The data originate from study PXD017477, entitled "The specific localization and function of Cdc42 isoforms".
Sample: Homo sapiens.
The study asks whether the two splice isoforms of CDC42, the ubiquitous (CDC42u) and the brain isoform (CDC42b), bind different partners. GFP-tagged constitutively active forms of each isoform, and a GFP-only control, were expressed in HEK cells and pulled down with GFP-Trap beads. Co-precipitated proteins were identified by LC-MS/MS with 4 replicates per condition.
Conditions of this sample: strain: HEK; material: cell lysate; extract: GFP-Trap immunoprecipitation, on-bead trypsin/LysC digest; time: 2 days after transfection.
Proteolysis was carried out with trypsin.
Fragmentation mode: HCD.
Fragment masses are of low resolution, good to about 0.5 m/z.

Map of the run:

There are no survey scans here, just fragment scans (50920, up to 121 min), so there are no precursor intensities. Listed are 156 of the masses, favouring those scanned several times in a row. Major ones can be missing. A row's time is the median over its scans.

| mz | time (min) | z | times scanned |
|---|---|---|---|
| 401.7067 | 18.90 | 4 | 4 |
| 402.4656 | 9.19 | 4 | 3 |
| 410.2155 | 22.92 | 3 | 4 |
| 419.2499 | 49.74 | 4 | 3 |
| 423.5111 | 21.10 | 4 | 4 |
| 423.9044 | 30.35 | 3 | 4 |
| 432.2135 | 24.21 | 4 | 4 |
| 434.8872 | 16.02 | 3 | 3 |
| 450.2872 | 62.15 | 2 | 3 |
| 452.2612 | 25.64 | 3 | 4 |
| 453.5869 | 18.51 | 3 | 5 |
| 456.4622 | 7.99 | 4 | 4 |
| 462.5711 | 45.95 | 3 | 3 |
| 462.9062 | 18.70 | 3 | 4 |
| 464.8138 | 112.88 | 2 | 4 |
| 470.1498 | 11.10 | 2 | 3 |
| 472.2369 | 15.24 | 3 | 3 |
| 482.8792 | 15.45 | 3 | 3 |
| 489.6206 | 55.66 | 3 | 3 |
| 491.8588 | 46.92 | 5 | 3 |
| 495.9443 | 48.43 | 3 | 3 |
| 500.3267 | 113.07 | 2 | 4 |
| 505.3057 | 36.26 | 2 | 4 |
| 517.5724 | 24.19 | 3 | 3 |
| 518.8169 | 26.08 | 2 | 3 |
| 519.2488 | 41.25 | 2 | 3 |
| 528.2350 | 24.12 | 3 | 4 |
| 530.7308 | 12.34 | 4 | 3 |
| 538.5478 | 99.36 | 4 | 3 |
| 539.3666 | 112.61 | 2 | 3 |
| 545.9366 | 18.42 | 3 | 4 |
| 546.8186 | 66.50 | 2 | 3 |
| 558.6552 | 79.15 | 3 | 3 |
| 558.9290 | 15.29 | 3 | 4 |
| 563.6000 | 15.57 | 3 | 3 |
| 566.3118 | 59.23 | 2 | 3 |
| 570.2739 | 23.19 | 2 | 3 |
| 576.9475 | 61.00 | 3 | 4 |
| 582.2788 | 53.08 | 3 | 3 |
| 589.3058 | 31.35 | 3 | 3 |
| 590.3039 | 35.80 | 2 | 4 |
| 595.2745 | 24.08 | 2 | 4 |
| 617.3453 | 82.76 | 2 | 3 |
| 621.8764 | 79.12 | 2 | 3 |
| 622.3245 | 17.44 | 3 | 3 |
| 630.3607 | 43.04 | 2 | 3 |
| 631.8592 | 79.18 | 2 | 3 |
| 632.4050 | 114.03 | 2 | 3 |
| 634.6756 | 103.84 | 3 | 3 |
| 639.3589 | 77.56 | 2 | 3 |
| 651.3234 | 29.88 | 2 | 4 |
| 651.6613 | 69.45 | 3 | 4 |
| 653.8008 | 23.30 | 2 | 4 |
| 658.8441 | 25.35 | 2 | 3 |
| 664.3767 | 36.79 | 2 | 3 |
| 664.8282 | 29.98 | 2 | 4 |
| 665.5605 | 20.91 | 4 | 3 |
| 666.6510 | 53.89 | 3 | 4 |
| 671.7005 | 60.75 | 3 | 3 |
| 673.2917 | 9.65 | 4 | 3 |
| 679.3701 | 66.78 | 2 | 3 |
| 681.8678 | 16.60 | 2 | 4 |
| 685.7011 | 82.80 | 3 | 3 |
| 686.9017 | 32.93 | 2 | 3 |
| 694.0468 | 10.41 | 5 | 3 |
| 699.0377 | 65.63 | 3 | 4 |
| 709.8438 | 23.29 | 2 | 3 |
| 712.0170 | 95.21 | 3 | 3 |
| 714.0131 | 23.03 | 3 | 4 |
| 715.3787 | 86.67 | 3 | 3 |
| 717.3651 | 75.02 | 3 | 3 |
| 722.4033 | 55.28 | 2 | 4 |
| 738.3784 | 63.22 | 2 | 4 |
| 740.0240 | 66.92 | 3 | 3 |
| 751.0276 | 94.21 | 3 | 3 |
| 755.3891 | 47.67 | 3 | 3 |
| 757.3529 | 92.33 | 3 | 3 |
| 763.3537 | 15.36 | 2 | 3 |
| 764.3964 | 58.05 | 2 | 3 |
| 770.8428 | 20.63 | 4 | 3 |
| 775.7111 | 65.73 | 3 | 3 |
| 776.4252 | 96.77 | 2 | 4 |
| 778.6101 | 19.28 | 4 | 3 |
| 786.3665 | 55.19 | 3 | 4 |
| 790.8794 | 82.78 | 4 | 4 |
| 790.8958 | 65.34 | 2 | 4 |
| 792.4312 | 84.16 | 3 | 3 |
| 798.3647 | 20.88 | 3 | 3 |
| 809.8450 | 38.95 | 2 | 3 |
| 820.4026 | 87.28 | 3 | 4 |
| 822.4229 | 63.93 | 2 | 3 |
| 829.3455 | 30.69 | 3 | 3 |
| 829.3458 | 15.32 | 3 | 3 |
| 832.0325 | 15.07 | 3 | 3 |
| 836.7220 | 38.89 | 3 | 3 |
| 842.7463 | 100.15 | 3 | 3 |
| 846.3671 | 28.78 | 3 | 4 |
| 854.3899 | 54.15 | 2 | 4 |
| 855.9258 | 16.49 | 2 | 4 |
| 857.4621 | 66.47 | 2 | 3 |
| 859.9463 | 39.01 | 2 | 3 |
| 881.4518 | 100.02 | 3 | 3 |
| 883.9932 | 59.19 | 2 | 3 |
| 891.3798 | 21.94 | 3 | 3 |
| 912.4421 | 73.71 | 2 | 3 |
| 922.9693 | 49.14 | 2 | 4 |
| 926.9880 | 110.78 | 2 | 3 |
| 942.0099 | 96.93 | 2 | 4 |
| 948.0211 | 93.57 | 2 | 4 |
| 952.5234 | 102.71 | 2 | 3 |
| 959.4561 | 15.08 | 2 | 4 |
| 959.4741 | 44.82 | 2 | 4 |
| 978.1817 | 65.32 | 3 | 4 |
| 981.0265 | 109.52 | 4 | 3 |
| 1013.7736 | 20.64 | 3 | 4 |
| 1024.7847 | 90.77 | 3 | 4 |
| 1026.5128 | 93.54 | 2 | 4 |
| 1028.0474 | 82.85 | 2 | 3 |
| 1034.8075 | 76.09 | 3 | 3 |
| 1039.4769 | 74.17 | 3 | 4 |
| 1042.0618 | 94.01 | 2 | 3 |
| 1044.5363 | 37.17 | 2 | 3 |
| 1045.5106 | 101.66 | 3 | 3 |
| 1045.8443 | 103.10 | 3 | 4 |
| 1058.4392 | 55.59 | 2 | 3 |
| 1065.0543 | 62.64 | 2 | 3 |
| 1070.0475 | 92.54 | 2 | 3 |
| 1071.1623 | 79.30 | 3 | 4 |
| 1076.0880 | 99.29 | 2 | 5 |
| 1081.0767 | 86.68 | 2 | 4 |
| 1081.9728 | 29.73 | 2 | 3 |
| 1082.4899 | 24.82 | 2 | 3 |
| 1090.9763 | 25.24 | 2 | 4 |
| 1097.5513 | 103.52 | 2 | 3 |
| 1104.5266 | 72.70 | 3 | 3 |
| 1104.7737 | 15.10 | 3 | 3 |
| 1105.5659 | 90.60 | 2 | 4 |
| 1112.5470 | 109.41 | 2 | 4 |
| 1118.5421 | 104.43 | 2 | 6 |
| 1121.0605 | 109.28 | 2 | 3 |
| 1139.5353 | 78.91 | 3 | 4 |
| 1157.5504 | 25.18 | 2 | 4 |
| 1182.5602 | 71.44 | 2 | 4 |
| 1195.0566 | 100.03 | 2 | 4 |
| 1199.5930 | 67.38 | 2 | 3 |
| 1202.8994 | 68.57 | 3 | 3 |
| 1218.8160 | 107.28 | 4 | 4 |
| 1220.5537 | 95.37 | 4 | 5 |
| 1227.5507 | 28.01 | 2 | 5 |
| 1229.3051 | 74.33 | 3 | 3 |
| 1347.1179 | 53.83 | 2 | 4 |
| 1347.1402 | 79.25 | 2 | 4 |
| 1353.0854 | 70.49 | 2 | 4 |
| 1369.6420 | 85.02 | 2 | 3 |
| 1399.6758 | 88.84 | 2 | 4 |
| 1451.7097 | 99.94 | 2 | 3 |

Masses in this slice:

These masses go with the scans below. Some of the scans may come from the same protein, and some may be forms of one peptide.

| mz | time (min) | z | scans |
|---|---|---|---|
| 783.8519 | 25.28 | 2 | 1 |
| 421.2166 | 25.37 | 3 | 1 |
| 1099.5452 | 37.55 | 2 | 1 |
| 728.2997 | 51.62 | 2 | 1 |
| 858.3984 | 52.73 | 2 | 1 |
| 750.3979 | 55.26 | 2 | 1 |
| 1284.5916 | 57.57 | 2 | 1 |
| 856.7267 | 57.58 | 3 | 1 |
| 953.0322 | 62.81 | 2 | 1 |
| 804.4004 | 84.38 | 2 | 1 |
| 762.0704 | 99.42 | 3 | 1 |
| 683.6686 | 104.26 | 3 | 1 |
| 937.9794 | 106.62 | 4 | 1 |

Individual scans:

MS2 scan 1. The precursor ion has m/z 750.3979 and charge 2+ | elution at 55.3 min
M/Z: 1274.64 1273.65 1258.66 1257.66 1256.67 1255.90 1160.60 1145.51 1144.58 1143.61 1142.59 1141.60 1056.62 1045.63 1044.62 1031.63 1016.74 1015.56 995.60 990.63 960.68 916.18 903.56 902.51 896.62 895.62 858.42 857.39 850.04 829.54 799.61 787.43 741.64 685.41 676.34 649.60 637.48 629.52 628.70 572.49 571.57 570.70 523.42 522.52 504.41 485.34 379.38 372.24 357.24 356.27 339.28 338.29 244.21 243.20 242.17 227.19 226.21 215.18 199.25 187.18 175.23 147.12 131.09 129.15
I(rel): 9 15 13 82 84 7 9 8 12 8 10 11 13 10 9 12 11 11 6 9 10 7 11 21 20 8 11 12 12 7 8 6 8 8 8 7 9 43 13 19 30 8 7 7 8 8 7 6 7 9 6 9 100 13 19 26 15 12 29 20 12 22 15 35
Interpretation: LLEEICNLGRDPK
Match probability: 90%
Interpreted peaks: 129.15 -> y(1)-H2O; 147.12 -> y(1); 199.25 -> a(2); 226.21 -> y(2)-H2O; 227.19 -> b(2); 244.21 -> y(2); 338.29 -> b(3)-H2O; 356.27 -> b(3); 485.34 -> b(4); 571.57 -> b(10)++; 637.48 -> y(11)++; 685.41 -> y(6); 741.64 -> precursor-H2O++; 787.43 -> a(7); 799.61 -> y(7); 902.51 -> y(8); 903.56 -> y(8) 13C; 1015.56 -> y(9); 1141.60 -> b(10); 1142.59 -> b(10) 13C; 1144.58 -> y(10); 1145.51 -> y(10) 13C; 1256.67 -> b(11); 1257.66 -> b(11) 13C; 1273.65 -> y(11); 1274.64 -> y(11) 13C

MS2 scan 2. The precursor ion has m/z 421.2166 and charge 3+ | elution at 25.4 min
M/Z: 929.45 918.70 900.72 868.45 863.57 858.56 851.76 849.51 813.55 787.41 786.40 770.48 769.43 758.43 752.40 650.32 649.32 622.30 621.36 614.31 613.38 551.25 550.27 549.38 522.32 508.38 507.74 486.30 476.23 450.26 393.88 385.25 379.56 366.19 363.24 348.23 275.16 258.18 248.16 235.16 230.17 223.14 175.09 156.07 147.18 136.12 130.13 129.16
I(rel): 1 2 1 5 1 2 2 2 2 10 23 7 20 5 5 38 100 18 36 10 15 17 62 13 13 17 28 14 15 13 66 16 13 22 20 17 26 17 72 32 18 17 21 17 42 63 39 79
Interpretation: RFDMVHIDTK
Match probability: 99%
Interpreted peaks: 129.16 -> a(1) or y(1)-H2O; 147.18 -> y(1); 230.17 -> y(2)-H2O; 248.16 -> y(2); 363.24 -> y(3); 393.88 -> b(6)++; 450.26 -> b(7)++; 476.23 -> y(4); 507.74 -> b(8)++; 522.32 -> a(4); 549.38 -> b(9)-H2O++; 550.27 -> b(4); 551.25 -> b(4) 13C; 613.38 -> y(5); 649.32 -> b(5); 650.32 -> b(5) 13C; 758.43 -> a(6); 786.40 -> b(6); 787.41 -> b(6) 13C

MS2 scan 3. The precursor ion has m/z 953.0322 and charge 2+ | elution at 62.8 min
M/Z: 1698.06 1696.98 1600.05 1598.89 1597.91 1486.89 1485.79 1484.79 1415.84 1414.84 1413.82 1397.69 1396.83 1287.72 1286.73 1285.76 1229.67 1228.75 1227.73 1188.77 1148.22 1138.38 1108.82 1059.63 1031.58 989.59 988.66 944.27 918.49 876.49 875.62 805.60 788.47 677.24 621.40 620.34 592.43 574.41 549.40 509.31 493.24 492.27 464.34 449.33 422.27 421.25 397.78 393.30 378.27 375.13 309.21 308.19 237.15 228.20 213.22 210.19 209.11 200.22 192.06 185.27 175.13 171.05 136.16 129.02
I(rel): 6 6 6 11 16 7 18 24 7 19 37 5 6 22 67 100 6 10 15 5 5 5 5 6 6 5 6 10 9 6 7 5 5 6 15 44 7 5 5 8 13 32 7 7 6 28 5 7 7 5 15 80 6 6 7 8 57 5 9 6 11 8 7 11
Interpretation: AHVLAQPEAISTIAQSLR
Match probability: 99%
Interpreted peaks: 175.13 -> y(1); 192.06 -> b(2)-NH3; 209.11 -> b(2); 308.19 -> b(3); 375.13 -> y(3); 393.30 -> a(4); 421.25 -> b(4); 422.27 -> b(4) 13C; 464.34 -> a(5); 492.27 -> b(5); 493.24 -> b(5) 13C; 574.41 -> y(5); 592.43 -> a(6); 620.34 -> b(6); 621.40 -> b(6) 13C; 788.47 -> y(7); 875.62 -> y(8); 944.27 -> precursor-H2O++; 988.66 -> y(9); 1059.63 -> y(10); 1188.77 -> y(11); 1285.76 -> y(12); 1286.73 -> y(12) 13C; 1396.83 -> y(13)-NH3; 1397.69 -> y(13)-NH3 13C; 1413.82 -> y(13); 1414.84 -> y(13) 13C; 1484.79 -> y(14); 1485.79 -> y(14) 13C; 1597.91 -> y(15); 1598.89 -> y(15) 13C; 1696.98 -> y(16); 1698.06 -> y(16) 13C

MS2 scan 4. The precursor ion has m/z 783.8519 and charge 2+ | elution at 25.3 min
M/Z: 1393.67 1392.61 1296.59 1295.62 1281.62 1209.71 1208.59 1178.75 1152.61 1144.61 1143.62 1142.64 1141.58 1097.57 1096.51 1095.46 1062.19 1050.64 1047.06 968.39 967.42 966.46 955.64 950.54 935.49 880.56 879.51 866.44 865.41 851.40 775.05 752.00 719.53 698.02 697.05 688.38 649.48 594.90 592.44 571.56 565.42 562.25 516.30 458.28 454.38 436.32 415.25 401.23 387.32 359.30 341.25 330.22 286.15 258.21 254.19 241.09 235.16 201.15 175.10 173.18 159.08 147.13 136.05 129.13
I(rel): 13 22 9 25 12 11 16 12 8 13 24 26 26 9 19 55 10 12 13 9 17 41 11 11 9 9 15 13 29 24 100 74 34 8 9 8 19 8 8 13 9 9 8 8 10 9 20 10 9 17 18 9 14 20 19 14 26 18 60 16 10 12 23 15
Interpretation: no reliable match

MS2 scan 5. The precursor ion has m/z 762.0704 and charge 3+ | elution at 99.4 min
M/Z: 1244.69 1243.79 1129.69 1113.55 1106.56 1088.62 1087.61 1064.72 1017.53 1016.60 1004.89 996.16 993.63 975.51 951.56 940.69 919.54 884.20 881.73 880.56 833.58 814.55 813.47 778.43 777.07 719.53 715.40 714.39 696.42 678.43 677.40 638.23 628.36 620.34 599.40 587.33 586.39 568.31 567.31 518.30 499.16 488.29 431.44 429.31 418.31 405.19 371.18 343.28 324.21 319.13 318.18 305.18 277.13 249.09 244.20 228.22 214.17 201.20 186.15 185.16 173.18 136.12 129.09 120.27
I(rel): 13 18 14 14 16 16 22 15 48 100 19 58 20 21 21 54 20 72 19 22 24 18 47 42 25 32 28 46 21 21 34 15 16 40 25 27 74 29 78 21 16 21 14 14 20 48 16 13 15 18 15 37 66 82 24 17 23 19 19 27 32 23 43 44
Interpretation: FEQLTLDGHNLPSLVCVITGK
Match probability: 90%
Interpreted peaks: 120.27 -> Imm-F; 129.09 -> y(1)-H2O; 249.09 -> a(2); 277.13 -> b(2); 305.18 -> y(3); 405.19 -> b(3); 418.31 -> y(4); 518.30 -> b(4); 620.34 -> y(6); 714.39 -> b(6)-H2O; 719.53 -> y(14)++ or y(7); 777.07 -> y(15)++; 833.58 -> y(16)++; 884.20 -> y(17)++; 919.54 -> y(9); 940.69 -> y(18)++; 1004.89 -> y(19)++; 1016.60 -> y(10); 1017.53 -> y(10) 13C; 1129.69 -> y(11); 1243.79 -> y(12); 1244.69 -> y(12) 13C

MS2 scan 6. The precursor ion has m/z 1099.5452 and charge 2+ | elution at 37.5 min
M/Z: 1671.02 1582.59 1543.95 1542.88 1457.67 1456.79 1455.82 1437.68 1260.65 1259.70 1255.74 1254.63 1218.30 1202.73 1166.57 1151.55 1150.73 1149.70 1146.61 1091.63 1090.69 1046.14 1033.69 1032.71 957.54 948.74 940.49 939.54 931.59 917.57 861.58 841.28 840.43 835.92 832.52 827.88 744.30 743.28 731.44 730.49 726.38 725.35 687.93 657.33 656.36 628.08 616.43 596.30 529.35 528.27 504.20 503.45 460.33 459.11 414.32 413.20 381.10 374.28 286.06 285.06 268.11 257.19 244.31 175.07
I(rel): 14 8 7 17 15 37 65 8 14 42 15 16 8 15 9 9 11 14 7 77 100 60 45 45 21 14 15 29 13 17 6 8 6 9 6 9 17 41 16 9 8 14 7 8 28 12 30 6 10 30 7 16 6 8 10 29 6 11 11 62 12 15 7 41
Interpretation: FHQDQSPVGGLTAEDIEKAR
Match probability: 99%
Interpreted peaks: 175.07 -> y(1); 257.19 -> a(2); 268.11 -> b(2)-NH3; 285.06 -> b(2); 374.28 -> y(3); 413.20 -> b(3); 414.32 -> b(3) 13C; 503.45 -> y(4); 528.27 -> b(4); 529.35 -> b(4) 13C; 616.43 -> y(5); 656.36 -> b(5); 657.33 -> b(5) 13C; 725.35 -> b(6)-H2O; 731.44 -> y(6); 743.28 -> b(6); 744.30 -> b(6) 13C; 835.92 -> y(16)++; 840.43 -> b(7); 931.59 -> y(8); 939.54 -> b(8); 940.49 -> b(8) 13C; 948.74 -> y(18)-H2O++; 957.54 -> y(18)++; 1032.71 -> y(9); 1090.69 -> precursor-H2O++; 1166.57 -> b(11); 1202.73 -> y(11); 1259.70 -> y(12); 1260.65 -> y(12) 13C; 1437.68 -> y(14)-H2O; 1455.82 -> y(14); 1456.79 -> y(14) 13C; 1542.88 -> y(15); 1543.95 -> y(15) 13C; 1671.02 -> y(16)

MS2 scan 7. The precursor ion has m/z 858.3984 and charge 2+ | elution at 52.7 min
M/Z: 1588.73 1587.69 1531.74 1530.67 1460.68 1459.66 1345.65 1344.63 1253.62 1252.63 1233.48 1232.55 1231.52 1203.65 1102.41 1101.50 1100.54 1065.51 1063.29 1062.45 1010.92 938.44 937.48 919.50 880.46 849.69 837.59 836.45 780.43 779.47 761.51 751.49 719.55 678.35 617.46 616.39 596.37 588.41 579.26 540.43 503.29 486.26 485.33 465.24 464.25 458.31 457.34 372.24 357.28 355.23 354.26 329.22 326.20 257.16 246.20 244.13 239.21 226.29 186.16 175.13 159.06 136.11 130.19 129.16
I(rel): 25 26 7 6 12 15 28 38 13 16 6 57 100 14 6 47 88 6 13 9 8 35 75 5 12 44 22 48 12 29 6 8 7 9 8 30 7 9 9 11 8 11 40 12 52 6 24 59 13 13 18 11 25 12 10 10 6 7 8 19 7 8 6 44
Interpretation: KGADIMYTGTVDCWR
Match probability: 90%
Interpreted peaks: 136.11 -> Imm-Y; 159.06 -> Imm-W; 175.13 -> y(1); 186.16 -> b(2); 239.21 -> b(3)-H2O; 257.16 -> b(3); 354.26 -> b(4)-H2O; 372.24 -> b(4); 457.34 -> a(5); 464.25 -> y(3); 465.24 -> y(3) 13C; 485.33 -> b(5); 486.26 -> b(5) 13C; 579.26 -> y(4); 588.41 -> a(6); 616.39 -> b(6); 617.46 -> b(6) 13C; 678.35 -> y(5); 779.47 -> y(6) or b(7); 836.45 -> y(7); 837.59 -> y(7) 13C; 849.69 -> precursor-H2O++; 880.46 -> b(8); 937.48 -> y(8); 938.44 -> y(8) 13C; 1100.54 -> y(9); 1101.50 -> y(9) 13C; 1231.52 -> y(10); 1232.55 -> y(10) 13C; 1252.63 -> b(12); 1253.62 -> b(12) 13C; 1344.63 -> y(11); 1345.65 -> y(11) 13C; 1459.66 -> y(12); 1460.68 -> y(12) 13C; 1530.67 -> y(13); 1531.74 -> y(13) 13C; 1587.69 -> y(14); 1588.73 -> y(14) 13C

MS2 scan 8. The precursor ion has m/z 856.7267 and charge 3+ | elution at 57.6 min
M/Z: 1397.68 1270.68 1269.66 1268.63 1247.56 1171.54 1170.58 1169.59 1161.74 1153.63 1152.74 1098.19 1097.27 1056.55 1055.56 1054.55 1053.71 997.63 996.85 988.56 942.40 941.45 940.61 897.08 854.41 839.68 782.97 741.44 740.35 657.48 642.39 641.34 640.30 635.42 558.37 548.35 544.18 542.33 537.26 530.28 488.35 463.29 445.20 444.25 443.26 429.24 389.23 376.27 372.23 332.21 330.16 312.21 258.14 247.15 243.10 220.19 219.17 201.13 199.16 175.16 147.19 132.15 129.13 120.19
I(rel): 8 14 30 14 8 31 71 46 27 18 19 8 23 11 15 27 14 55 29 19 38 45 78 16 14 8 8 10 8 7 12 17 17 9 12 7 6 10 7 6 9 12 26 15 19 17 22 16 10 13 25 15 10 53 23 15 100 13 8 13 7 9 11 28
Interpretation: FVESILSNNTTDDHCQEFVNQK
Match probability: 90%
Interpreted peaks: 120.19 -> Imm-F; 129.13 -> y(1)-H2O; 147.19 -> y(1); 219.17 -> a(2); 247.15 -> b(2); 258.14 -> y(2)-NH3; 372.23 -> y(3)-NH3; 376.27 -> b(3); 389.23 -> y(3); 445.20 -> b(4)-H2O; 463.29 -> b(4); 488.35 -> y(4); 548.35 -> a(5); 558.37 -> b(5)-H2O; 635.42 -> y(5); 782.97 -> y(13)++; 839.68 -> y(14)++; 897.08 -> y(15)++; 940.61 -> y(16)++; 996.85 -> y(17)++; 1053.71 -> y(18)++; 1097.27 -> y(19)++; 1152.74 -> y(20)-H2O++; 1161.74 -> y(20)++; 1247.56 -> y(10)

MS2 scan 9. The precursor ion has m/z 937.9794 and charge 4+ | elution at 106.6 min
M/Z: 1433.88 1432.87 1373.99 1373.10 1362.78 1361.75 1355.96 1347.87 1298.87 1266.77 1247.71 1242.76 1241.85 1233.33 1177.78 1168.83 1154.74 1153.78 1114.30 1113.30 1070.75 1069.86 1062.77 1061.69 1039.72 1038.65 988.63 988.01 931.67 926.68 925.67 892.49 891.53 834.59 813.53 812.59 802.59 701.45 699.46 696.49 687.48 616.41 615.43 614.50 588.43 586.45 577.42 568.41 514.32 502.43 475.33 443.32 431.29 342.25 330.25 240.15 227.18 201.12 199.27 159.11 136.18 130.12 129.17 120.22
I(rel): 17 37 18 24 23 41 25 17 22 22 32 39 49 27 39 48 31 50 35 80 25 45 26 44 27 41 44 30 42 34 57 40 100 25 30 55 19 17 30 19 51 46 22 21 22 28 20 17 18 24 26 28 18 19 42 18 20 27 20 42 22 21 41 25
Interpretation: TKDQILLLIDIEQSYINTN(deam)HEDFIGFANAQQR
Match probability: 30%
Also possible: TKDQILLLIDIEQSYIN(deam)TNHEDFIGFANAQQR - 25%; TKDQILLLIDIEQSYINTNHEDFIGFANAQQR as its M+1 isotope - 25%; TKDQILLLIDIEQ(deam)SYINTNHEDFIGFANAQQR - 10%
Interpreted peaks (first sequence): 120.22 -> Imm-F; 136.18 -> Imm-Y; 431.29 -> y(3); 502.43 -> y(4); 568.41 -> b(5)-H2O; 577.42 -> b(10)++; 586.45 -> b(5); 616.41 -> y(5); 687.48 -> y(6); 699.46 -> b(6); 812.59 -> b(7); 813.53 -> b(7) 13C; 834.59 -> y(7); 891.53 -> y(8); 892.49 -> y(8) 13C; 925.67 -> b(8); 926.68 -> b(8) 13C; 988.63 -> y(17)++; 1038.65 -> b(9); 1039.72 -> b(9) 13C; 1069.86 -> y(18)++; 1153.78 -> b(10); 1154.74 -> b(10) 13C; 1168.83 -> b(20)-H2O++ or y(20)-H2O++; 1177.78 -> y(20)++ or b(20)++; 1233.33 -> b(21)-H2O++ or y(21)-H2O++; 1266.77 -> y(11) or b(11); 1298.87 -> y(22)++; 1373.10 -> b(23)++

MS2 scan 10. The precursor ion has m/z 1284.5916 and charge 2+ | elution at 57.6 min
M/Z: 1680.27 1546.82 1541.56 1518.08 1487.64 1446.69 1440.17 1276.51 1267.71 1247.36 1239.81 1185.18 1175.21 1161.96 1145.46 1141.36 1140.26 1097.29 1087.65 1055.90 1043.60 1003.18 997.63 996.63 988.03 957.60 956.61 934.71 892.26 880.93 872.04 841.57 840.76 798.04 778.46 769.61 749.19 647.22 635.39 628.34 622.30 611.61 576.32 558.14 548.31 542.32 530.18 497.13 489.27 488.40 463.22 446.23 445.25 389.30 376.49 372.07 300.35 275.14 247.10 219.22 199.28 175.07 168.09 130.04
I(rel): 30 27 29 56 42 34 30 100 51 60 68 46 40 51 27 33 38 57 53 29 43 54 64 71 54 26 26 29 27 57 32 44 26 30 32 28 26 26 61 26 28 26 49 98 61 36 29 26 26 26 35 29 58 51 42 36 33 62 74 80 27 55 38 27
Same neutral mass as scan 8, in a different charge state and at about the same time. Shared peaks include scan 8's b(2), b(4), y(3), y(4), y(5) and y(19)++.
Interpretation: FVESILSNNTTDDHCQEFVNQK
Match probability: 90%
Interpreted peaks: 130.04 -> y(1)-NH3; 219.22 -> a(2); 247.10 -> b(2); 275.14 -> y(2); 389.30 -> y(3); 445.25 -> b(4)-H2O; 463.22 -> b(4); 488.40 -> y(4); 548.31 -> a(5); 576.32 -> b(5); 635.39 -> y(5); 892.26 -> y(7); 1097.29 -> y(19)++

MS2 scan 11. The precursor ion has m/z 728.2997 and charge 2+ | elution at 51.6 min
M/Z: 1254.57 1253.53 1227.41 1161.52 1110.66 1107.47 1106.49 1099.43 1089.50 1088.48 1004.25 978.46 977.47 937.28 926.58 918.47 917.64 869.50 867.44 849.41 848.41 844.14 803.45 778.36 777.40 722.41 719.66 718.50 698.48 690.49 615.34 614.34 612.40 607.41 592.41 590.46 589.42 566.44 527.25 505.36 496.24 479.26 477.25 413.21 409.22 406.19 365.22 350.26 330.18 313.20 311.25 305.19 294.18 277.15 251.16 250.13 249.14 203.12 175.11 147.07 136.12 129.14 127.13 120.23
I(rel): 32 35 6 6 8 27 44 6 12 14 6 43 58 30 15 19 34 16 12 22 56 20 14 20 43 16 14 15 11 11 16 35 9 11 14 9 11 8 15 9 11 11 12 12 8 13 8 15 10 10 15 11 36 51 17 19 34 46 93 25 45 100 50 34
Interpretation: AMFEEAYSNYCK
Match probability: 90%
Interpreted peaks: 120.23 -> Imm-F; 129.14 -> y(1)-H2O; 136.12 -> Imm-Y; 147.07 -> y(1); 175.11 -> a(2); 203.12 -> b(2); 250.13 -> y(2); 350.26 -> b(3); 413.21 -> y(3); 479.26 -> b(4); 527.25 -> y(4); 614.34 -> y(5); 615.34 -> y(5) 13C; 777.40 -> y(6); 778.36 -> y(6) 13C; 848.41 -> y(7); 849.41 -> y(7) 13C; 977.47 -> y(8); 978.46 -> y(8) 13C; 1088.48 -> y(9)-H2O; 1106.49 -> y(9); 1107.47 -> y(9) 13C; 1253.53 -> y(10); 1254.57 -> y(10) 13C

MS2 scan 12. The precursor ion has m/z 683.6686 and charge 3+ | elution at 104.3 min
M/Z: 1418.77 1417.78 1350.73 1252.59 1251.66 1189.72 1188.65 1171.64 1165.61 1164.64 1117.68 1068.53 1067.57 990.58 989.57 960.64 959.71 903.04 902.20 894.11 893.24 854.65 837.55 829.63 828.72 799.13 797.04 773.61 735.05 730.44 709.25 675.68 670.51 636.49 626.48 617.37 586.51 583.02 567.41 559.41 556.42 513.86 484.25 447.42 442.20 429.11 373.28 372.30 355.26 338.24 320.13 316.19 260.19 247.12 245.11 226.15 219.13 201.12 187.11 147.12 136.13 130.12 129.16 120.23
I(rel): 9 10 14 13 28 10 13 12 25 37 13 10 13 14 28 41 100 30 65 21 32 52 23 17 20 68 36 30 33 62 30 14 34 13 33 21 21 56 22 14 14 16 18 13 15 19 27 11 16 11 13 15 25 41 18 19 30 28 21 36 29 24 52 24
Interpretation: MDEQEDLAKDMLEQLLK
Match probability: 99%
Interpreted peaks: 129.16 -> y(1)-H2O; 147.12 -> y(1); 187.11 -> y(3)++; 219.13 -> a(2); 247.12 -> b(2); 260.19 -> y(2); 355.26 -> y(3)-H2O; 372.30 -> y(6)++; 373.28 -> y(3); 484.25 -> y(4)-NH3; 559.41 -> y(9)++; 709.25 -> y(12)++; 773.61 -> y(13)++; 837.55 -> y(14)++; 902.20 -> y(15)++; 959.71 -> y(16)++; 989.57 -> y(8); 990.58 -> y(8) 13C; 1117.68 -> y(9); 1171.64 -> y(10)-NH3; 1188.65 -> y(10); 1189.72 -> y(10) 13C

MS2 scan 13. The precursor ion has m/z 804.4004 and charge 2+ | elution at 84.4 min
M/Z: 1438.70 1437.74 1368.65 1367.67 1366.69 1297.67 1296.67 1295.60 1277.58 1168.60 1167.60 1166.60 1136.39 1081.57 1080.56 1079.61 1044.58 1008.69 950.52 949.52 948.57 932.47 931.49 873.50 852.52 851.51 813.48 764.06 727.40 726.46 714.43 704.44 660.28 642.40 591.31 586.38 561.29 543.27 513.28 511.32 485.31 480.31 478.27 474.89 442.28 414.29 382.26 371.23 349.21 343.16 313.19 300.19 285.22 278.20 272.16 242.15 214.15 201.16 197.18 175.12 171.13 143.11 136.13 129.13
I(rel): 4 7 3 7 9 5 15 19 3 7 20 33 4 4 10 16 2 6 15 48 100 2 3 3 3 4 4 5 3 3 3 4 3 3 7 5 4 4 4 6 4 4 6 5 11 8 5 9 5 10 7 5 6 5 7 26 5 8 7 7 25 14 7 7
Interpretation: VAAAESMPFLLECAR
Match probability: 90%
Interpreted peaks: 143.11 -> a(2); 171.13 -> b(2); 175.12 -> y(1); 214.15 -> a(3); 242.15 -> b(3); 285.22 -> a(4); 313.19 -> b(4); 349.21 -> y(3); 414.29 -> a(5); 442.28 -> b(5); 474.89 -> y(8)++; 478.27 -> y(4); 511.32 -> b(6)-H2O; 591.31 -> y(5); 642.40 -> b(7)-H2O; 660.28 -> b(7); 704.44 -> y(6); 851.51 -> y(7); 852.52 -> y(7) 13C; 931.49 -> y(8)-NH3; 948.57 -> y(8); 949.52 -> y(8) 13C; 1079.61 -> y(9); 1080.56 -> y(9) 13C; 1166.60 -> y(10); 1167.60 -> y(10) 13C; 1277.58 -> y(11)-H2O; 1295.60 -> y(11); 1296.67 -> y(11) 13C; 1366.69 -> y(12); 1367.67 -> y(12) 13C; 1437.74 -> y(13); 1438.70 -> y(13) 13C

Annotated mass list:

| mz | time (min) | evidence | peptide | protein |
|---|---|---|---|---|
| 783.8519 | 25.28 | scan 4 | unknown | - |
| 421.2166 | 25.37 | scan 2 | RFDMVHIDTK | DAAM2 |
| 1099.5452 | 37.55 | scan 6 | FHQDQSPVGGLTAEDIEKAR | COQ8A |
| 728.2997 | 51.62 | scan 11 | AMFEEAYSNYCK | COQ8A |
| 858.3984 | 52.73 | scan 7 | KGADIMYTGTVDCWR | SLC25A6 (or a close relative) |
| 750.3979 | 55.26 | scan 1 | LLEEICNLGRDPK | HUWE1 |
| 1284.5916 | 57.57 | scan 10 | FVESILSNNTTDDHCQEFVNQK | HUWE1 |
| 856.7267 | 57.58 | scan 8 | FVESILSNNTTDDHCQEFVNQK | HUWE1 |
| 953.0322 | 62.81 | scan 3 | AHVLAQPEAISTIAQSLR | DAAM2 |
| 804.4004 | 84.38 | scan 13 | VAAAESMPFLLECAR | RANBP6 |
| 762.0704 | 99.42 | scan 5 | FEQLTLDGHNLPSLVCVITGK | ALG1 |
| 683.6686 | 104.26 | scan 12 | MDEQEDLAKDMLEQLLK | DAAM2 |
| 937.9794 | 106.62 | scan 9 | TKDQILLLIDIEQSYINTN(deam)HEDFIGFANAQQR (modification uncertain) | DNM2 |

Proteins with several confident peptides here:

- Scans 1, 8 and 10: 2 peptides of E3 ubiquitin-protein ligase HUWE1 (HUWE1, Q7Z6Z7). These scans cover residues 684-696 and 776-797 of its 4374 residues.
- Scans 2, 3 and 12: 3 peptides of Disheveled-associated activator of morphogenesis 2 (DAAM2, Q86T65). These scans cover residues 192-209, 345-354 and 702-718 of its 1068 residues.
- Scans 6 and 11: 2 peptides of Atypical kinase COQ8A, mitochondrial (COQ8A, Q8NI60). These scans cover residues 163-182 and 631-642 of its 647 residues.